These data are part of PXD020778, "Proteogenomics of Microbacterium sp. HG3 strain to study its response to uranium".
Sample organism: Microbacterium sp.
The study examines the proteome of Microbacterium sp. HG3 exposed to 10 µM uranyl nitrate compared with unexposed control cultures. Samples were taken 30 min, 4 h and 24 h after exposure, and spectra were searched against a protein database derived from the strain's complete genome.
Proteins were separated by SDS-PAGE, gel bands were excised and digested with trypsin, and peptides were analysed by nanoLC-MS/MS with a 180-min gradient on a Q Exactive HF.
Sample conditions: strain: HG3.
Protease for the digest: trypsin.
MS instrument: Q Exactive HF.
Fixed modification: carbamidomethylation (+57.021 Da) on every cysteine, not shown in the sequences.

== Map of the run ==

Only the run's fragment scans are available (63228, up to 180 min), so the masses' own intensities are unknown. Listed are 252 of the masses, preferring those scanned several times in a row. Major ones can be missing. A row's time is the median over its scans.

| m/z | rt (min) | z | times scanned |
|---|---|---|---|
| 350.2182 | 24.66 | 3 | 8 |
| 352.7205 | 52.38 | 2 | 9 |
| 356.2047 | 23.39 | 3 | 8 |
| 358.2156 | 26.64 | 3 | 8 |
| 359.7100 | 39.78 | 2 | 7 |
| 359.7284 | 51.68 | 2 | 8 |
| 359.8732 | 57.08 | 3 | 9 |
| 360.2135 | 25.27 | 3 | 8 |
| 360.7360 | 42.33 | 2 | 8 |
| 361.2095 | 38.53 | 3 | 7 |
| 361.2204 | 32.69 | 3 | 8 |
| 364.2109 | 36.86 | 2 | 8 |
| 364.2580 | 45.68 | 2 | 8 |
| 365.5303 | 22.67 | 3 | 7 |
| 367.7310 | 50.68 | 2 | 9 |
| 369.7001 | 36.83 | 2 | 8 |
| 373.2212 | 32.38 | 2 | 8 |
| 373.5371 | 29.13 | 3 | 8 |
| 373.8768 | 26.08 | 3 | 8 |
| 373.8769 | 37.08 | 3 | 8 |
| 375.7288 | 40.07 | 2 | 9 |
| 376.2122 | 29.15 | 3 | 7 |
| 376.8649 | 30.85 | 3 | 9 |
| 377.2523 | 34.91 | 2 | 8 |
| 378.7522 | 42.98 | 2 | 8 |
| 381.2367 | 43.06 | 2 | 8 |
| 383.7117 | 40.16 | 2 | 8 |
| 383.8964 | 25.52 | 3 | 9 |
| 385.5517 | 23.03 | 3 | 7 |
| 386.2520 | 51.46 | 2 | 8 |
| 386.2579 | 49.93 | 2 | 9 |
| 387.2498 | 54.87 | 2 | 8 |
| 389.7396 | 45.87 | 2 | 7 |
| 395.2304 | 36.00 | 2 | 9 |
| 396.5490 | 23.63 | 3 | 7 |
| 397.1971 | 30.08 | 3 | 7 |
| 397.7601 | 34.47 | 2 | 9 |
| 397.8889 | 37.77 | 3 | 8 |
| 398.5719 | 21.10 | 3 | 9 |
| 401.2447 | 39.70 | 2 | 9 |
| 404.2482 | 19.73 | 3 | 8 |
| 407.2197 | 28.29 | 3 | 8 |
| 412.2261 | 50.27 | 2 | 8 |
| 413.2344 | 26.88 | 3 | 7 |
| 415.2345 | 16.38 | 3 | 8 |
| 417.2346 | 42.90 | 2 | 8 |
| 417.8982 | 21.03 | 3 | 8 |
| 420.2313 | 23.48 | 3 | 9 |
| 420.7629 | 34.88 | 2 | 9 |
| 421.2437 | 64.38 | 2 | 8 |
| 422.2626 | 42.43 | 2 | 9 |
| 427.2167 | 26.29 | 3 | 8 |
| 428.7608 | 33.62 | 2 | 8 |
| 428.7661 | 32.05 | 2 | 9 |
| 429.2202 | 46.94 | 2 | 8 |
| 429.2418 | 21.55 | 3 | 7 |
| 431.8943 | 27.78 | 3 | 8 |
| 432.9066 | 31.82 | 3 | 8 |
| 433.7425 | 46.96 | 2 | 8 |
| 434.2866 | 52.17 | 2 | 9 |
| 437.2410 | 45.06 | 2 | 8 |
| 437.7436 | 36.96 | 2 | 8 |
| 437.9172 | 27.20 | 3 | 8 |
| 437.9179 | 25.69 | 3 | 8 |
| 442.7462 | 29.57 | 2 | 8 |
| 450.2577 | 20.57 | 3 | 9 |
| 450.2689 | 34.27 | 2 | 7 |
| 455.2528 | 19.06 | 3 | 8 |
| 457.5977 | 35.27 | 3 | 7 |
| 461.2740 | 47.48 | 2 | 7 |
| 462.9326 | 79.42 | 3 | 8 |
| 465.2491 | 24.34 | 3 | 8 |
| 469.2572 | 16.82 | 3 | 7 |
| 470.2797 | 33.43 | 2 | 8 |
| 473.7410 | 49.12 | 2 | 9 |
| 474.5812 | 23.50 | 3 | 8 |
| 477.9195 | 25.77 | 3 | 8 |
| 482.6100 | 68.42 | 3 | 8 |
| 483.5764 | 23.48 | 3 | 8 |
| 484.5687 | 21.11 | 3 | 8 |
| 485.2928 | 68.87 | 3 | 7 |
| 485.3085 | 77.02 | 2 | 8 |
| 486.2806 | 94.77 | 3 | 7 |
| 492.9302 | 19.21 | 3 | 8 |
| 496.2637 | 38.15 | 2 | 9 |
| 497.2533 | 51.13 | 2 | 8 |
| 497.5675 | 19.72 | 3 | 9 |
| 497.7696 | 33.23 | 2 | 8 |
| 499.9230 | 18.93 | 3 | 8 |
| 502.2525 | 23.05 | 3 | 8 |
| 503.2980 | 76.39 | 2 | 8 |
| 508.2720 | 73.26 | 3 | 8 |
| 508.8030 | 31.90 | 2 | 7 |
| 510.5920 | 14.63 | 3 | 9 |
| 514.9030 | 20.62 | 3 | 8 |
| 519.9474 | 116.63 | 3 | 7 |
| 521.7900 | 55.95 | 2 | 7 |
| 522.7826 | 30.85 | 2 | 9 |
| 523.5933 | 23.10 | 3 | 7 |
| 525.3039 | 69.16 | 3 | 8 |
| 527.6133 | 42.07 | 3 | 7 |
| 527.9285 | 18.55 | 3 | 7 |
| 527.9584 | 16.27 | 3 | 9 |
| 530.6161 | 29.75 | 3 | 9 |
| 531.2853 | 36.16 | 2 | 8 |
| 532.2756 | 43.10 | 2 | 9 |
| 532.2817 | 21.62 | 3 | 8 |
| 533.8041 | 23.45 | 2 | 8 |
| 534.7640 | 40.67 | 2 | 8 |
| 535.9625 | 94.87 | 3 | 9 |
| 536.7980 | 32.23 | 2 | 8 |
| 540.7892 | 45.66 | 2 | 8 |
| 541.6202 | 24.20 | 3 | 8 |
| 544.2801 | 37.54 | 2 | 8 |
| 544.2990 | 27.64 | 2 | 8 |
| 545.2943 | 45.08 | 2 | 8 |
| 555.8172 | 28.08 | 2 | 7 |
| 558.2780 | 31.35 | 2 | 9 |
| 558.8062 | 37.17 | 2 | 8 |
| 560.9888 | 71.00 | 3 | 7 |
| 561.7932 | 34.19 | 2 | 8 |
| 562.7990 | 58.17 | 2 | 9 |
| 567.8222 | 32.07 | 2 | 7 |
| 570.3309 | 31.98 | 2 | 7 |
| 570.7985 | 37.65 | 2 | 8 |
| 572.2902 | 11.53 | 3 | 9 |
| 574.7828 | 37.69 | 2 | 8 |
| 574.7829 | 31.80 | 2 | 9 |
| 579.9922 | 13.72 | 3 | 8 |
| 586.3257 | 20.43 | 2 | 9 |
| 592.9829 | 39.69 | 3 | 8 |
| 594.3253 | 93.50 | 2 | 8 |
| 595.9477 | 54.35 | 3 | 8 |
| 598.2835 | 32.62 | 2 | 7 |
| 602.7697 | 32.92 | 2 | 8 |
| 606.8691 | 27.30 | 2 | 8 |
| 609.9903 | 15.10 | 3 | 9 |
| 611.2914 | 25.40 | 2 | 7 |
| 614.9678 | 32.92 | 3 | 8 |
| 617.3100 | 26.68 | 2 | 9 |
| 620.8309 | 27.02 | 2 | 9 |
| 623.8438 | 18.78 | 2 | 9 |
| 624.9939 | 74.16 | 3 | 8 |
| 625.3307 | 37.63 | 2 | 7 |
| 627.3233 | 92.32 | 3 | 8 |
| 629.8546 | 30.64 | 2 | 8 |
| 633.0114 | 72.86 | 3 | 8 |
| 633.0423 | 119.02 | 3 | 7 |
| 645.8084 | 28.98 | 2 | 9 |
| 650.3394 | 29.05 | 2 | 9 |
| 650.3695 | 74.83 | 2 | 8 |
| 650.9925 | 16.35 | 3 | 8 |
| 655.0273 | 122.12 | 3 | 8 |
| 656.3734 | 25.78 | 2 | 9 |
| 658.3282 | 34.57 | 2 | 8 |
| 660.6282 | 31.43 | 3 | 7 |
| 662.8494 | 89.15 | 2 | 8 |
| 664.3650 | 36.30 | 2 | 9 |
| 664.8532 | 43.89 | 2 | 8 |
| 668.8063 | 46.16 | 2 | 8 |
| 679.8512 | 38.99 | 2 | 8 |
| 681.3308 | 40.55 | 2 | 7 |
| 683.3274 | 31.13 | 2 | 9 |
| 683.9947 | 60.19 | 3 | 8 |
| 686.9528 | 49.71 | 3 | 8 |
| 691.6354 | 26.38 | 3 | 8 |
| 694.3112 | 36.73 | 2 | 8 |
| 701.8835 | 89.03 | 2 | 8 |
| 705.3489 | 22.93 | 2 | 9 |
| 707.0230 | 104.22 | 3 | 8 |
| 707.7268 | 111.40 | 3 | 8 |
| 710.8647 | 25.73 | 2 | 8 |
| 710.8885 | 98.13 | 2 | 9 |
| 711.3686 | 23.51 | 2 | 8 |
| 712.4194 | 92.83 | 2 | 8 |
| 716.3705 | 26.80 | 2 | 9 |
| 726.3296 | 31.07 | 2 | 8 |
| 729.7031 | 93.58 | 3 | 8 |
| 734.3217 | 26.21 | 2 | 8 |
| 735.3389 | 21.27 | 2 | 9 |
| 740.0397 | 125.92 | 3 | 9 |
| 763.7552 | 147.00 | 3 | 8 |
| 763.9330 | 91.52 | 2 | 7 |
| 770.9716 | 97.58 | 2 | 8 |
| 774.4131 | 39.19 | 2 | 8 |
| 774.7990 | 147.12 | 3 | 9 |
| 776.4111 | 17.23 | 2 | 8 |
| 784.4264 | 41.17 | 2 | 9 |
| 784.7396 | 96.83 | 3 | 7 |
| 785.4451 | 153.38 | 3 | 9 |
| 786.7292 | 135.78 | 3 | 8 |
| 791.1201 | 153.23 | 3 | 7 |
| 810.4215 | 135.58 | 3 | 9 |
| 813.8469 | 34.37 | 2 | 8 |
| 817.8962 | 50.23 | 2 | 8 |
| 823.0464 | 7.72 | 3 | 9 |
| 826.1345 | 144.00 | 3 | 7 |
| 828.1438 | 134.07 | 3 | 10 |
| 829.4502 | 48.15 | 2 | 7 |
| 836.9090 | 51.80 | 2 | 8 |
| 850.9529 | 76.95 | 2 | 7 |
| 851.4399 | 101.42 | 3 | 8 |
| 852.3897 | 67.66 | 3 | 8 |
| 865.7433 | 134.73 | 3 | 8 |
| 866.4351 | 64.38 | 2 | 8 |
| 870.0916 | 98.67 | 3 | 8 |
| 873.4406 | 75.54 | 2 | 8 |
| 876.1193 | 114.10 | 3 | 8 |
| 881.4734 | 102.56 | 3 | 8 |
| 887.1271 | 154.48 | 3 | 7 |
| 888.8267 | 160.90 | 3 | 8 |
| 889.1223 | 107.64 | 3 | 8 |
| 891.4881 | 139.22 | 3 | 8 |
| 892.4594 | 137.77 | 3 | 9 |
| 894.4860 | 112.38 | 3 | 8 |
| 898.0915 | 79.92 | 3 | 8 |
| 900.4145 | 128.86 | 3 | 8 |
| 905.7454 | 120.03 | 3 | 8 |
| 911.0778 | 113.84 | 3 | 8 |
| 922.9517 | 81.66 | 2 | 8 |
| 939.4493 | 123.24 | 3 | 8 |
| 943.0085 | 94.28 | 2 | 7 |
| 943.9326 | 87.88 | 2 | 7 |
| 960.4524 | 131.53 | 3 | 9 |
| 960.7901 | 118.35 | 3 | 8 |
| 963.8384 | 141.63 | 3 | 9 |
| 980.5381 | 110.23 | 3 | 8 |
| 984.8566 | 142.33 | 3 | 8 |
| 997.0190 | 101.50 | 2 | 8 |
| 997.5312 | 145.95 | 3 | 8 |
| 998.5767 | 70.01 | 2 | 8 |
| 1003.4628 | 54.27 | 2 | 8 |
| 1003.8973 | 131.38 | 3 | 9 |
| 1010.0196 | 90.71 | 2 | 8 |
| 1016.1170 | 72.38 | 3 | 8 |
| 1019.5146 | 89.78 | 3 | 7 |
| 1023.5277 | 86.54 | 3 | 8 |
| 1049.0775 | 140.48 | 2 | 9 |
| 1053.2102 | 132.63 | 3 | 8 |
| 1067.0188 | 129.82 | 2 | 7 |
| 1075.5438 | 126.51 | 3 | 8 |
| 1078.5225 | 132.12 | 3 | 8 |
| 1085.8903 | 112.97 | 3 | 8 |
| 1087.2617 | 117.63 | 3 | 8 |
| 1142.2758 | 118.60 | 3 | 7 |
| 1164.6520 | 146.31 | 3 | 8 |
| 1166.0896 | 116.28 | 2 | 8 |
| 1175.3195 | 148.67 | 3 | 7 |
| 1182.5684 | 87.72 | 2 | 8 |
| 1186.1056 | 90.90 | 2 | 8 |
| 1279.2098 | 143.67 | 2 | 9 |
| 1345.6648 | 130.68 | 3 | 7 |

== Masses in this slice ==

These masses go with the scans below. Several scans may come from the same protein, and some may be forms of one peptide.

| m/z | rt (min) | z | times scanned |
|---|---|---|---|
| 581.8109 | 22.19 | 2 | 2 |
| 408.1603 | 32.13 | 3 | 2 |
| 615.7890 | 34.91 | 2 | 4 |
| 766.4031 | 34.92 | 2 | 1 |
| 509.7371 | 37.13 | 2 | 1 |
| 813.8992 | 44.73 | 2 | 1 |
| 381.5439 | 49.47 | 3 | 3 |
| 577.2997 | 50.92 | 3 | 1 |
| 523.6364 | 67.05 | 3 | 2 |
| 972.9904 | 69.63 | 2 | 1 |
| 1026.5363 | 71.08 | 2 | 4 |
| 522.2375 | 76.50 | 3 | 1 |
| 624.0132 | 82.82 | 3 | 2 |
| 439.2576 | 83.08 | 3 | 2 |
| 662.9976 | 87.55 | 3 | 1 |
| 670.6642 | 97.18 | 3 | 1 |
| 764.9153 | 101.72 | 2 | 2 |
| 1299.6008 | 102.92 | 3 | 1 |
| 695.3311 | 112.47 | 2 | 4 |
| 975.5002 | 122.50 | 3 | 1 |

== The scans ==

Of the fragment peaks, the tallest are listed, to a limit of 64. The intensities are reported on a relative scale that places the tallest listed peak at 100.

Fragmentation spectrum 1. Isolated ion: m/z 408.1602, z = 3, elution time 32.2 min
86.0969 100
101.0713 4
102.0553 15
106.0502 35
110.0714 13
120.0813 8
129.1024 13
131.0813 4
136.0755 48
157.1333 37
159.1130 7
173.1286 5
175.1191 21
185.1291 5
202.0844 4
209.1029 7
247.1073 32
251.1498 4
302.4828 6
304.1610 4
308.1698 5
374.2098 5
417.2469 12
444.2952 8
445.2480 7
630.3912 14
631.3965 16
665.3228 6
Peptide: not identified

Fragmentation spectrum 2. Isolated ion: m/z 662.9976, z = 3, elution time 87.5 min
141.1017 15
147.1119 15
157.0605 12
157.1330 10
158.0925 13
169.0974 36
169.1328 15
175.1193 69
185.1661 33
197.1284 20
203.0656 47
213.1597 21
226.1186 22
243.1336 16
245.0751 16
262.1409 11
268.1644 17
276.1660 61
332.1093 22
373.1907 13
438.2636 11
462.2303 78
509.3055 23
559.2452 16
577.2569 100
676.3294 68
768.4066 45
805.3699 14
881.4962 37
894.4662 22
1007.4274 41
Peptide: no reliable match

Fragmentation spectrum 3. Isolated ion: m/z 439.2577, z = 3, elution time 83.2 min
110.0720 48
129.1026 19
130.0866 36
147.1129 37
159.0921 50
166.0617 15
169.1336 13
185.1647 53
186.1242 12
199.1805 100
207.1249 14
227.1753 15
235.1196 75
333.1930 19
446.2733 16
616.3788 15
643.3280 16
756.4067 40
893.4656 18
Peptide: LLVPHLYFWK (prob. 0.50) / LIVPHLYFWK (prob. 0.50)
These differ only by I and L, which have the same mass.
From: Molybdopterin-binding protein (RSA3_15850, A0A147F3S3, Microbacterium testaceum)
Interpreted peaks (first sequence):
- 110.07: imm. H
- 129.10: y1-H2O
- 130.09: y1-NH3
- 147.11: y1
- 159.09: imm. W
- 199.18: a2
- 207.12: int. PH-CO
- 227.18: b2
- 235.12: int. PH
- 333.19: y2
- 643.33: y4
- 756.41: y5
- 893.47: y6

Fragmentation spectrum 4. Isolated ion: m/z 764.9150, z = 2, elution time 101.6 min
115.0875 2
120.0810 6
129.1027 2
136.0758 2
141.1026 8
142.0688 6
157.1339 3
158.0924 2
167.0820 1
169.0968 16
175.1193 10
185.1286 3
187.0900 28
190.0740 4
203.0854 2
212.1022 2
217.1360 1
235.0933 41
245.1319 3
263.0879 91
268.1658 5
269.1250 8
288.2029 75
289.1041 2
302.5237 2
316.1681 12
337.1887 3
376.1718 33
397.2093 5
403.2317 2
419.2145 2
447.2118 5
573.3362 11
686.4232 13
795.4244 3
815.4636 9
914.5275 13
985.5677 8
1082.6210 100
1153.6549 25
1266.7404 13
Peptide: MMIAPAVELGLDLR (prob. 0.90) / MMIAPAVELGIDIR (prob. 0.05)
These differ only by I and L, which have the same mass.
From: a variant or close relative of N5-carboxyaminoimidazole ribonucleotide synthase (purK, A0AAD3X4E4, Microbacterium maritypicum)
Interpreted peaks (first sequence):
- 141.10: int. AP-CO
- 157.13: int. IA-CO
- 158.09: y1-NH3
- 169.10: int. AP
- 175.12: y1
- 185.13: int. IA
- 217.14: int. MI-CO
- 235.09: a2
- 245.13: int. MI
- 263.09: b2
- 268.17: int. PAV
- 288.20: y2
- 316.17: int. MIA
- 376.17: b3
- 397.21: int. PAVE
- 403.23: y3
- 419.21: a4
- 447.21: b4
- 573.34: y5
- 686.42: y6
- 815.46: y7
- 914.53: y8
- 985.57: y9
- 1082.62: y10
- 1153.65: y11
- 1266.74: y12

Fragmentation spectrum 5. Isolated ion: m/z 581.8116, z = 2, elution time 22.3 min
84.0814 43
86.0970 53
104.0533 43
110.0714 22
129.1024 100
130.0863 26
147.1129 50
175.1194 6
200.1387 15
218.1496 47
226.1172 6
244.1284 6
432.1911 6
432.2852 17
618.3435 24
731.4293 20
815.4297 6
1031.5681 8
Peptide: MGDKLADTIAK (prob. 0.99)
Interpreted peaks:
- 84.08: imm. K-NH3
- 86.10: imm. L/I
- 104.05: imm. M
- 129.10: y1-H2O
- 130.09: y1-NH3
- 147.11: y1
- 200.14: y2-H2O
- 218.15: y2
- 244.13: int. DK
- 432.19: b4
- 432.29: y4
- 618.34: y6
- 731.43: y7
- 1031.57: y10

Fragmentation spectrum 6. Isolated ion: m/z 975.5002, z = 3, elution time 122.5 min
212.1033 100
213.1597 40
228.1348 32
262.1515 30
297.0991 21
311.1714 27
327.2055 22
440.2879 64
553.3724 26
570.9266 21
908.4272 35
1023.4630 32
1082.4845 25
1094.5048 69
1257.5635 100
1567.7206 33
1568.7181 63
Peptide: none found

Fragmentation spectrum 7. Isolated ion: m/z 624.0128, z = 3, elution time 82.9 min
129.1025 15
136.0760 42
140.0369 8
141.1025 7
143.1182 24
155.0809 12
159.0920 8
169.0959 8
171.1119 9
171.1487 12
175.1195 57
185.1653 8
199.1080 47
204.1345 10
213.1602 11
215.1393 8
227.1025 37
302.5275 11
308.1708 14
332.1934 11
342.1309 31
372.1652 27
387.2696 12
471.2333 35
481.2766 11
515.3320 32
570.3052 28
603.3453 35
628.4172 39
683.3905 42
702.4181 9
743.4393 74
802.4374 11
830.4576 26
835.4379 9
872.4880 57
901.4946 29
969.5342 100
Peptide: YAHVVLFAPEDLQIVR (prob. 0.99)
From: DNA replication and repair protein RecF (recF, A0AAJ6AQ18, Microbacterium maritypicum)
Interpreted peaks:
- 136.08: imm. Y
- 141.10: int. AP-CO
- 169.10: int. AP
- 175.12: y1
- 185.17: int. VL-CO
- 199.11: int. PE-CO
- 213.16: int. VL
- 227.10: int. PE
- 308.17: int. AHV
- 342.13: int. PED
- 372.17: b3
- 387.27: y3
- 471.23: b4
- 515.33: y4
- 570.31: b5
- 628.42: y5
- 683.39: b6
- 743.44: y6
- 830.46: b7
- 872.49: y7
- 901.49: b8
- 969.53: y8
Looks chimeric with: GPAAAILLTDDQVASLGAGK, 3+, precursor 623.34. Ions: b2 155.08, y2 204.13, y4 332.19, b6 481.28, y7 603.35, y8 702.42

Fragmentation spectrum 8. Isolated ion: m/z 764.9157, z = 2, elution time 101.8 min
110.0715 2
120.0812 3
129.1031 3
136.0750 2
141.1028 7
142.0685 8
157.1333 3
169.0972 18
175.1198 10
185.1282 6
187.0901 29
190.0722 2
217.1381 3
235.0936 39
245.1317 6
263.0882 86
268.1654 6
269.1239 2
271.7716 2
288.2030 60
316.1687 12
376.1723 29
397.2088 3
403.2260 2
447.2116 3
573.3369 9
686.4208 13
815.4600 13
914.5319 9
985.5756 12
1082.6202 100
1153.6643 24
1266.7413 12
The same precursor as scan 4 and at about the same time. Recurring here: scan 4's y5, y6, y7, y8, y9, y10, y11 and y12.
Peptide: MMIAPAVELGLDLR (prob. 0.90) / MMIAPAVELGIDIR (prob. 0.05)
These differ only by I and L, which have the same mass.
From: a variant or close relative of N5-carboxyaminoimidazole ribonucleotide synthase (purK, A0AAD3X4E4, Microbacterium maritypicum)
Interpreted peaks (first sequence):
- 141.10: int. AP-CO
- 157.13: int. IA-CO
- 169.10: int. AP
- 175.12: y1
- 185.13: int. IA
- 217.14: int. MI-CO
- 235.09: a2
- 245.13: int. MI
- 263.09: b2
- 268.17: int. PAV
- 288.20: y2
- 316.17: int. MIA
- 376.17: b3
- 397.21: int. PAVE
- 403.23: y3
- 447.21: b4
- 573.34: y5
- 686.42: y6
- 815.46: y7
- 914.53: y8
- 985.58: y9
- 1082.62: y10
- 1153.66: y11
- 1266.74: y12

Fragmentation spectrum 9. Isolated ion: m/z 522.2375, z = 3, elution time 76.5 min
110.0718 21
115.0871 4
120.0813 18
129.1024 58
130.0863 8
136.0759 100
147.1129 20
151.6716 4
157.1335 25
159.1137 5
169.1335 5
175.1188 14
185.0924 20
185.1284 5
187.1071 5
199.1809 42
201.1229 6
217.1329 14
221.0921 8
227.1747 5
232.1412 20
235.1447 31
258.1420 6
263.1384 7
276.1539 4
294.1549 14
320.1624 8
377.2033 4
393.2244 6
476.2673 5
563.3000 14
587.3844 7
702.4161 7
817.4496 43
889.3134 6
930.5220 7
Peptide: unknown

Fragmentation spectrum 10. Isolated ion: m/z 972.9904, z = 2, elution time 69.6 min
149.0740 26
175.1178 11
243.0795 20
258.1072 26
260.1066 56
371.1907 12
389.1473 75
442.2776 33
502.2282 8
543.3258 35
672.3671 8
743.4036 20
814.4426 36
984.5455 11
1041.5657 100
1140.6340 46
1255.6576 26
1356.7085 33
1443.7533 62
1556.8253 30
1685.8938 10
Peptide: MQELSTDVGGIAAETPGIR (prob. 0.99)
Interpreted peaks:
- 175.12: y1
- 243.08: b2-NH3
- 258.11: int. QE
- 260.11: b2
- 371.19: int. QEL
- 389.15: b3
- 442.28: y4
- 502.23: b4
- 543.33: y5
- 672.37: y6
- 743.40: y7
- 814.44: y8
- 984.55: y10
- 1041.57: y11
- 1140.63: y12
- 1255.66: y13
- 1356.71: y14
- 1443.75: y15
- 1556.83: y16
- 1685.89: y17

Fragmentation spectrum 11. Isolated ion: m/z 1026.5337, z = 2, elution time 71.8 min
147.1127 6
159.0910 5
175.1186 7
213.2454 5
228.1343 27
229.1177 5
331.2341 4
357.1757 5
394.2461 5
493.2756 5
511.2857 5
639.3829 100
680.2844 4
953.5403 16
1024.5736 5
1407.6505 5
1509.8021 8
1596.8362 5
Peptide: AGVVESGEADLASNIPPNLAK (prob. 0.90)
Interpreted peaks:
- 147.11: y1
- 228.13: b3
- 229.12: int. VE
- 331.23: y3
- 493.28: int. PPNLA
- 639.38: y6
- 953.54: y9
- 1024.57: y10
- 1509.80: y15
- 1596.84: y16

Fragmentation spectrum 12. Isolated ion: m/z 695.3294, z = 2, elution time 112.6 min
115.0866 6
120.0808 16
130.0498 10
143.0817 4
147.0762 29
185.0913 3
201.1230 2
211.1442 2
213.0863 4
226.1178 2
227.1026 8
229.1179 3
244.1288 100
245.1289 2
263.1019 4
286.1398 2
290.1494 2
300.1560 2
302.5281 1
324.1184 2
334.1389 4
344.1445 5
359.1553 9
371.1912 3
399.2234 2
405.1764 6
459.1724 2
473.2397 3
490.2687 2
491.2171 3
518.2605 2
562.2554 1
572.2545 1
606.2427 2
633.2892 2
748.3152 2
Peptide: AAFDLDDLGLDPQ (prob. 0.99)
From: Orotate phosphoribosyltransferase (pyrE, A0A4Y4BE23, Microbacterium maritypicum)
Interpreted peaks:
- 115.09: a2
- 120.08: imm. F
- 130.05: y1-NH3
- 143.08: b2
- 147.08: y1
- 185.09: int. DP-CO
- 201.12: int. DL-CO
- 213.09: int. DP
- 226.12: y2-H2O
- 227.10: y2-NH3
- 229.12: int. DL
- 244.13: y2
- 263.10: int. FD
- 286.14: int. DLG
- 290.15: b3
- 334.14: int. AFD
- 344.14: int. DLD
- 359.16: y3
- 399.22: int. DLGL
- 405.18: b4
- 459.17: int. DLDD
- 490.27: a5
- 518.26: b5
- 633.29: b6
- 748.32: b7

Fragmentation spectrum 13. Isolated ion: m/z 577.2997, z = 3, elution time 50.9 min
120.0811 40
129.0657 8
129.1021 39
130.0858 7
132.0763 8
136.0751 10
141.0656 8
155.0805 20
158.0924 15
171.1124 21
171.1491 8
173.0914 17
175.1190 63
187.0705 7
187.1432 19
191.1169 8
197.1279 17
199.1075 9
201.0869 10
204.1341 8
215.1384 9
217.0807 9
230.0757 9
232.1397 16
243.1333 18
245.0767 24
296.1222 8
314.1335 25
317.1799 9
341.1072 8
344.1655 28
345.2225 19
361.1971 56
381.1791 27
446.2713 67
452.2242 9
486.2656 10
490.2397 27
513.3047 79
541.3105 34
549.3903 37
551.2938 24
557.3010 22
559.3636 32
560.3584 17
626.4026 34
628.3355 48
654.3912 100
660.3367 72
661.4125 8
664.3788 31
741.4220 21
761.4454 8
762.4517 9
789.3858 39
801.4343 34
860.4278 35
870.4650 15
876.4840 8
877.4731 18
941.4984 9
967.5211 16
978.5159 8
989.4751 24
Peptide: KTGAQAAIEAEGLEWR (prob. 0.99)
From: Orotate phosphoribosyltransferase (pyrE, A0A4Y4BE23, Microbacterium maritypicum)
Interpreted peaks:
- 158.09: y1-NH3
- 175.12: y1
- 344.17: y2-NH3
- 361.20: y2
- 486.27: b5
- 490.24: y3
- 557.30: b6
- 628.34: b7
- 660.34: y5
- 741.42: b8
- 789.39: y6
- 860.43: y7
- 870.47: b9
- 941.50: b10
- 989.48: y8

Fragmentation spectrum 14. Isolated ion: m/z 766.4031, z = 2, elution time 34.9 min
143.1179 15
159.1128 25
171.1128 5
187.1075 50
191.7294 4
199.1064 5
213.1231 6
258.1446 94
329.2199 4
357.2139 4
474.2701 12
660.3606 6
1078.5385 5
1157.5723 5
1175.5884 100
Peptide: SVAVPTTTDSVPTTR (prob. 0.90)
Interpreted peaks:
- 143.12: int. VA-CO
- 159.11: a2
- 171.11: int. VA
- 187.11: b2
- 199.11: int. PT
- 258.14: b3
- 329.22: a4
- 357.21: b4
- 474.27: y4
- 660.36: y6
- 1078.54: y10
- 1157.57: y11-H2O
- 1175.59: y11

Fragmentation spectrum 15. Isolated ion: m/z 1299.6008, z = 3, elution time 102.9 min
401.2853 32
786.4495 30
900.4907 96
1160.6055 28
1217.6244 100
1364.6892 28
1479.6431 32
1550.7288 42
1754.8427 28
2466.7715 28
Peptide: GLTNYCLTTQPEPSFAGAAYGFADM(ox)GPYGGGQAELLR (prob. 0.60) / another sequence or form (prob. 0.40)
Interpreted peaks:
- 401.29: y3
- 786.45: y7
- 900.49: y9
- 1160.61: y11
- 1217.62: y12
- 1364.69: y13
- 1550.73: y15
- 1754.84: y17

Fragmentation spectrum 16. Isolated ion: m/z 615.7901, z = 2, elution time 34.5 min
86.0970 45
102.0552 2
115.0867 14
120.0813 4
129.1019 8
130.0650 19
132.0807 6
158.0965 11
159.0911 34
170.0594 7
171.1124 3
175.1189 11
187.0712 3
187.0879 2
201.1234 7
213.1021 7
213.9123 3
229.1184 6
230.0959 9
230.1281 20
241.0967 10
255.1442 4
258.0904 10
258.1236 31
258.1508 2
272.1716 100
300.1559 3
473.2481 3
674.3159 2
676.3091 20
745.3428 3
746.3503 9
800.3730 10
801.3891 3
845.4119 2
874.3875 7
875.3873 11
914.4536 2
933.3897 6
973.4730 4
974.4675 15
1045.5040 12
Peptide: WAVEAAESDPR (prob. 0.99)
Interpreted peaks:
- 102.06: imm. E
- 159.09: imm. W
- 171.11: int. AV
- 175.12: y1
- 201.12: int. VE-CO
- 229.12: int. VE
- 230.13: a2
- 255.14: y2-NH3
- 258.12: b2
- 272.17: y2
- 300.16: int. AVE
- 674.32: y6
- 745.34: y7
- 874.39: y8
- 973.47: y9

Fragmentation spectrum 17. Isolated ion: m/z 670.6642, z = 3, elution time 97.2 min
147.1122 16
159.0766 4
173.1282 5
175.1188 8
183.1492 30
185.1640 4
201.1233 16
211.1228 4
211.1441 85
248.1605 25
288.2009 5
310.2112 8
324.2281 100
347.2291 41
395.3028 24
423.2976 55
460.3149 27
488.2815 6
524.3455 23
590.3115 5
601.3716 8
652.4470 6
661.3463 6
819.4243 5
Peptide: not identified

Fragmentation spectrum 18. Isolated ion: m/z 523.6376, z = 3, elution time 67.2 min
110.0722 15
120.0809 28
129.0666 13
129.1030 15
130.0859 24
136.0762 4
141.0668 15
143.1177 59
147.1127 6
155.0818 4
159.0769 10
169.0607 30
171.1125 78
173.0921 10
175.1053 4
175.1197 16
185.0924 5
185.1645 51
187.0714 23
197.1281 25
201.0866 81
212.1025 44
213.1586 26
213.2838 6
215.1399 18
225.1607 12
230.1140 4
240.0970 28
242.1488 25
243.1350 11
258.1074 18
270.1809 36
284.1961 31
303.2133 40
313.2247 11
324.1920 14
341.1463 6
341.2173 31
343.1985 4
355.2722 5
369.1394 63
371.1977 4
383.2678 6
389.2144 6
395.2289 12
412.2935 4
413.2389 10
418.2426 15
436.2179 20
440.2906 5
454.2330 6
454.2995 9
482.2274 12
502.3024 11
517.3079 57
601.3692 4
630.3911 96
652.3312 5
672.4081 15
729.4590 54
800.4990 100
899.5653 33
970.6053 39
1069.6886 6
Peptide: EGAEIVAVAVIVDRK (prob. 0.99)
From: Orotate phosphoribosyltransferase (pyrE, A0A4Y4BE23, Microbacterium maritypicum)
Interpreted peaks:
- 129.07: int. GA
- 129.10: y1-H2O
- 130.09: y1-NH3
- 143.12: int. VA-CO
- 147.11: y1
- 159.08: a2
- 169.06: b2-H2O
- 171.11: int. VA
- 173.09: int. AE-CO
- 185.16: int. IV-CO
- 187.07: b2
- 201.09: int. AE
- 213.16: int. IV
- 215.14: int. EI-CO
- 230.11: a3
- 240.10: b3-H2O
- 242.15: int. AVA
- 243.14: int. EI
- 258.11: b3
- 270.18: int. VAV
- 284.20: int. IVA
- 303.21: y2
- 341.22: int. VAVA
- 369.14: b4-H2O
- 383.27: int. IVAV
- 413.24: int. AEIV
- 418.24: y3
- 482.23: b5-H2O
- 517.31: y4
- 630.39: y5
- 652.33: b7-H2O
- 729.46: y6
- 800.50: y7
- 899.57: y8
- 970.61: y9

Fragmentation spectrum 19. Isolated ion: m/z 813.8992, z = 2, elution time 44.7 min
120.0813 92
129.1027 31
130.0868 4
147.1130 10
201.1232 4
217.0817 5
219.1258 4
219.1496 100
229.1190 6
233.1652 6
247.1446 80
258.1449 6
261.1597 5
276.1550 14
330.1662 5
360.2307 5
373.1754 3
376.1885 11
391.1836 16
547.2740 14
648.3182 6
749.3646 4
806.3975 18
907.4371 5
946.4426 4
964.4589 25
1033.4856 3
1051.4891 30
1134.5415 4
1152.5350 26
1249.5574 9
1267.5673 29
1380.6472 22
Peptide: VFLDTSGTGTTGVDEK (prob. 0.99)
Interpreted peaks:
- 120.08: imm. F
- 129.10: y1-H2O
- 130.09: y1-NH3
- 147.11: y1
- 201.12: int. LD-CO
- 217.08: int. DT
- 219.15: a2
- 229.12: int. LD
- 233.17: int. FL-CO
- 247.14: b2
- 258.14: y2-H2O
- 261.16: int. FL
- 276.16: y2
- 330.17: int. LDT
- 360.23: b3
- 373.18: y3-H2O
- 376.19: int. FLD
- 391.18: y3
- 547.27: y5
- 648.32: y6
- 749.36: y7
- 806.40: y8
- 907.44: y9
- 946.44: y10-H2O
- 964.46: y10
- 1033.49: y11-H2O
- 1051.49: y11
- 1134.54: y12-H2O
- 1152.54: y12
- 1249.56: y13-H2O
- 1267.57: y13
- 1380.65: y14

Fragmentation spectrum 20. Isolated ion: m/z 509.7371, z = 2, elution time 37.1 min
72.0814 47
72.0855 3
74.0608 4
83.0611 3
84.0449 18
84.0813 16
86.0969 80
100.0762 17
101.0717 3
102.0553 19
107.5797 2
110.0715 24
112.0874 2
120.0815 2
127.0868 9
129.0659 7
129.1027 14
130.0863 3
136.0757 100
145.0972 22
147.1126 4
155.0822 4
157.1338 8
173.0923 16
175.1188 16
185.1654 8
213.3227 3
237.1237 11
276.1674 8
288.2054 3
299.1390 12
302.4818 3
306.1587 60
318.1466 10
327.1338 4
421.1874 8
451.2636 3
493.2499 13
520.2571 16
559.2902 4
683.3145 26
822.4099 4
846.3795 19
Peptide: ATYYVDMR (prob. 0.99)
From: Orotate phosphoribosyltransferase (pyrE, A0A4Y4BE23, Microbacterium maritypicum)
Interpreted peaks:
- 72.08: imm. V
- 74.06: imm. T
- 112.09: imm. R-NH3
- 136.08: imm. Y
- 145.10: a2
- 155.08: b2-H2O
- 173.09: b2
- 175.12: y1
- 299.14: int. YY-CO
- 306.16: y2
- 318.15: b3-H2O
- 327.13: int. YY
- 421.19: y3
- 520.26: y4
- 683.31: y5
- 846.38: y6

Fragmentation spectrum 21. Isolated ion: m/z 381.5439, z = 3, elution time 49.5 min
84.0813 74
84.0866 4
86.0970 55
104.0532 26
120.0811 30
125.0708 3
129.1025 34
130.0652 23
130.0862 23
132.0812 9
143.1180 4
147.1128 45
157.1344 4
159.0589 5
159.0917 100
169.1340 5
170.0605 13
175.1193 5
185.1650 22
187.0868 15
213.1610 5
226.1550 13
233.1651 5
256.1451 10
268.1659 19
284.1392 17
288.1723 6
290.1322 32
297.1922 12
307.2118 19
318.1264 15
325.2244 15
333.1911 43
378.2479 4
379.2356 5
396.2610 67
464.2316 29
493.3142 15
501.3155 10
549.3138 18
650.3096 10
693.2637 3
Peptide: KPVAPWMWK (prob. 0.99)
From: Cytochrome ubiquinol oxidase subunit I (cydA, A0A4Y4B8E0, Microbacterium maritypicum)
Interpreted peaks:
- 84.08: imm. K-NH3
- 104.05: imm. M
- 129.10: y1-H2O
- 130.09: y1-NH3
- 147.11: y1
- 159.09: imm. W
- 226.16: b2
- 256.15: int. PW-CO
- 268.17: int. PVA
- 284.14: int. PW
- 290.13: int. WM-CO
- 307.21: b3-H2O
- 318.13: int. WM
- 325.22: b3
- 333.19: y2
- 378.25: b4-H2O
- 379.24: b4-NH3
- 396.26: b4
- 464.23: y3
- 493.31: b5
- 650.31: y4

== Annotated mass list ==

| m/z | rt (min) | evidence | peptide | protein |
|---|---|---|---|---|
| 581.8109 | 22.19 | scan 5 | MGDKLADTIAK | - |
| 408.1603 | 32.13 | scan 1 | no label | - |
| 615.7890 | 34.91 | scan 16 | WAVEAAESDPR | - |
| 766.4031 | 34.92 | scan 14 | SVAVPTTTDSVPTTR | - |
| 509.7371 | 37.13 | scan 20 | ATYYVDMR | pyrE |
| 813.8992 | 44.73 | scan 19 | VFLDTSGTGTTGVDEK | - |
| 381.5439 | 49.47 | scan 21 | KPVAPWMWK | cydA |
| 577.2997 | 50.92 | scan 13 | KTGAQAAIEAEGLEWR | pyrE |
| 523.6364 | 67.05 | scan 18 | EGAEIVAVAVIVDRK | pyrE |
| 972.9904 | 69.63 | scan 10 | MQELSTDVGGIAAETPGIR | - |
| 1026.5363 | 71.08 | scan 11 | AGVVESGEADLASNIPPNLAK | - |
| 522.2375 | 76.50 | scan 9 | no label | - |
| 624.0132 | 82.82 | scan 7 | YAHVVLFAPEDLQIVR | recF |
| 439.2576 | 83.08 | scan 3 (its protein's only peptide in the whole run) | LLVPHLYFWK (I or L uncertain) | Molybdopterin-binding protein (A0A147F3S3) (rests on one peptide) |
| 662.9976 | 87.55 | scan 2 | no label | - |
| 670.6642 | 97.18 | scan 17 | no label | - |
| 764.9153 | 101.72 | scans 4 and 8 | MMIAPAVELGLDLR | a variant or close relative of purK |
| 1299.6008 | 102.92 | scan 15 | GLTNYCLTTQPEPSFAGAAYGFADM(ox)GPYGGGQAELLR (uncertain) | - |
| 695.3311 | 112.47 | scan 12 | AAFDLDDLGLDPQ | pyrE |
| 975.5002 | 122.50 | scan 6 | no label | - |

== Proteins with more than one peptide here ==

- Scans 12, 13, 18 and 20: 4 peptides of Orotate phosphoribosyltransferase (pyrE, A0A4Y4BE23, Microbacterium maritypicum). These scans cover residues 66-73 and 177-219 of its 219 residues.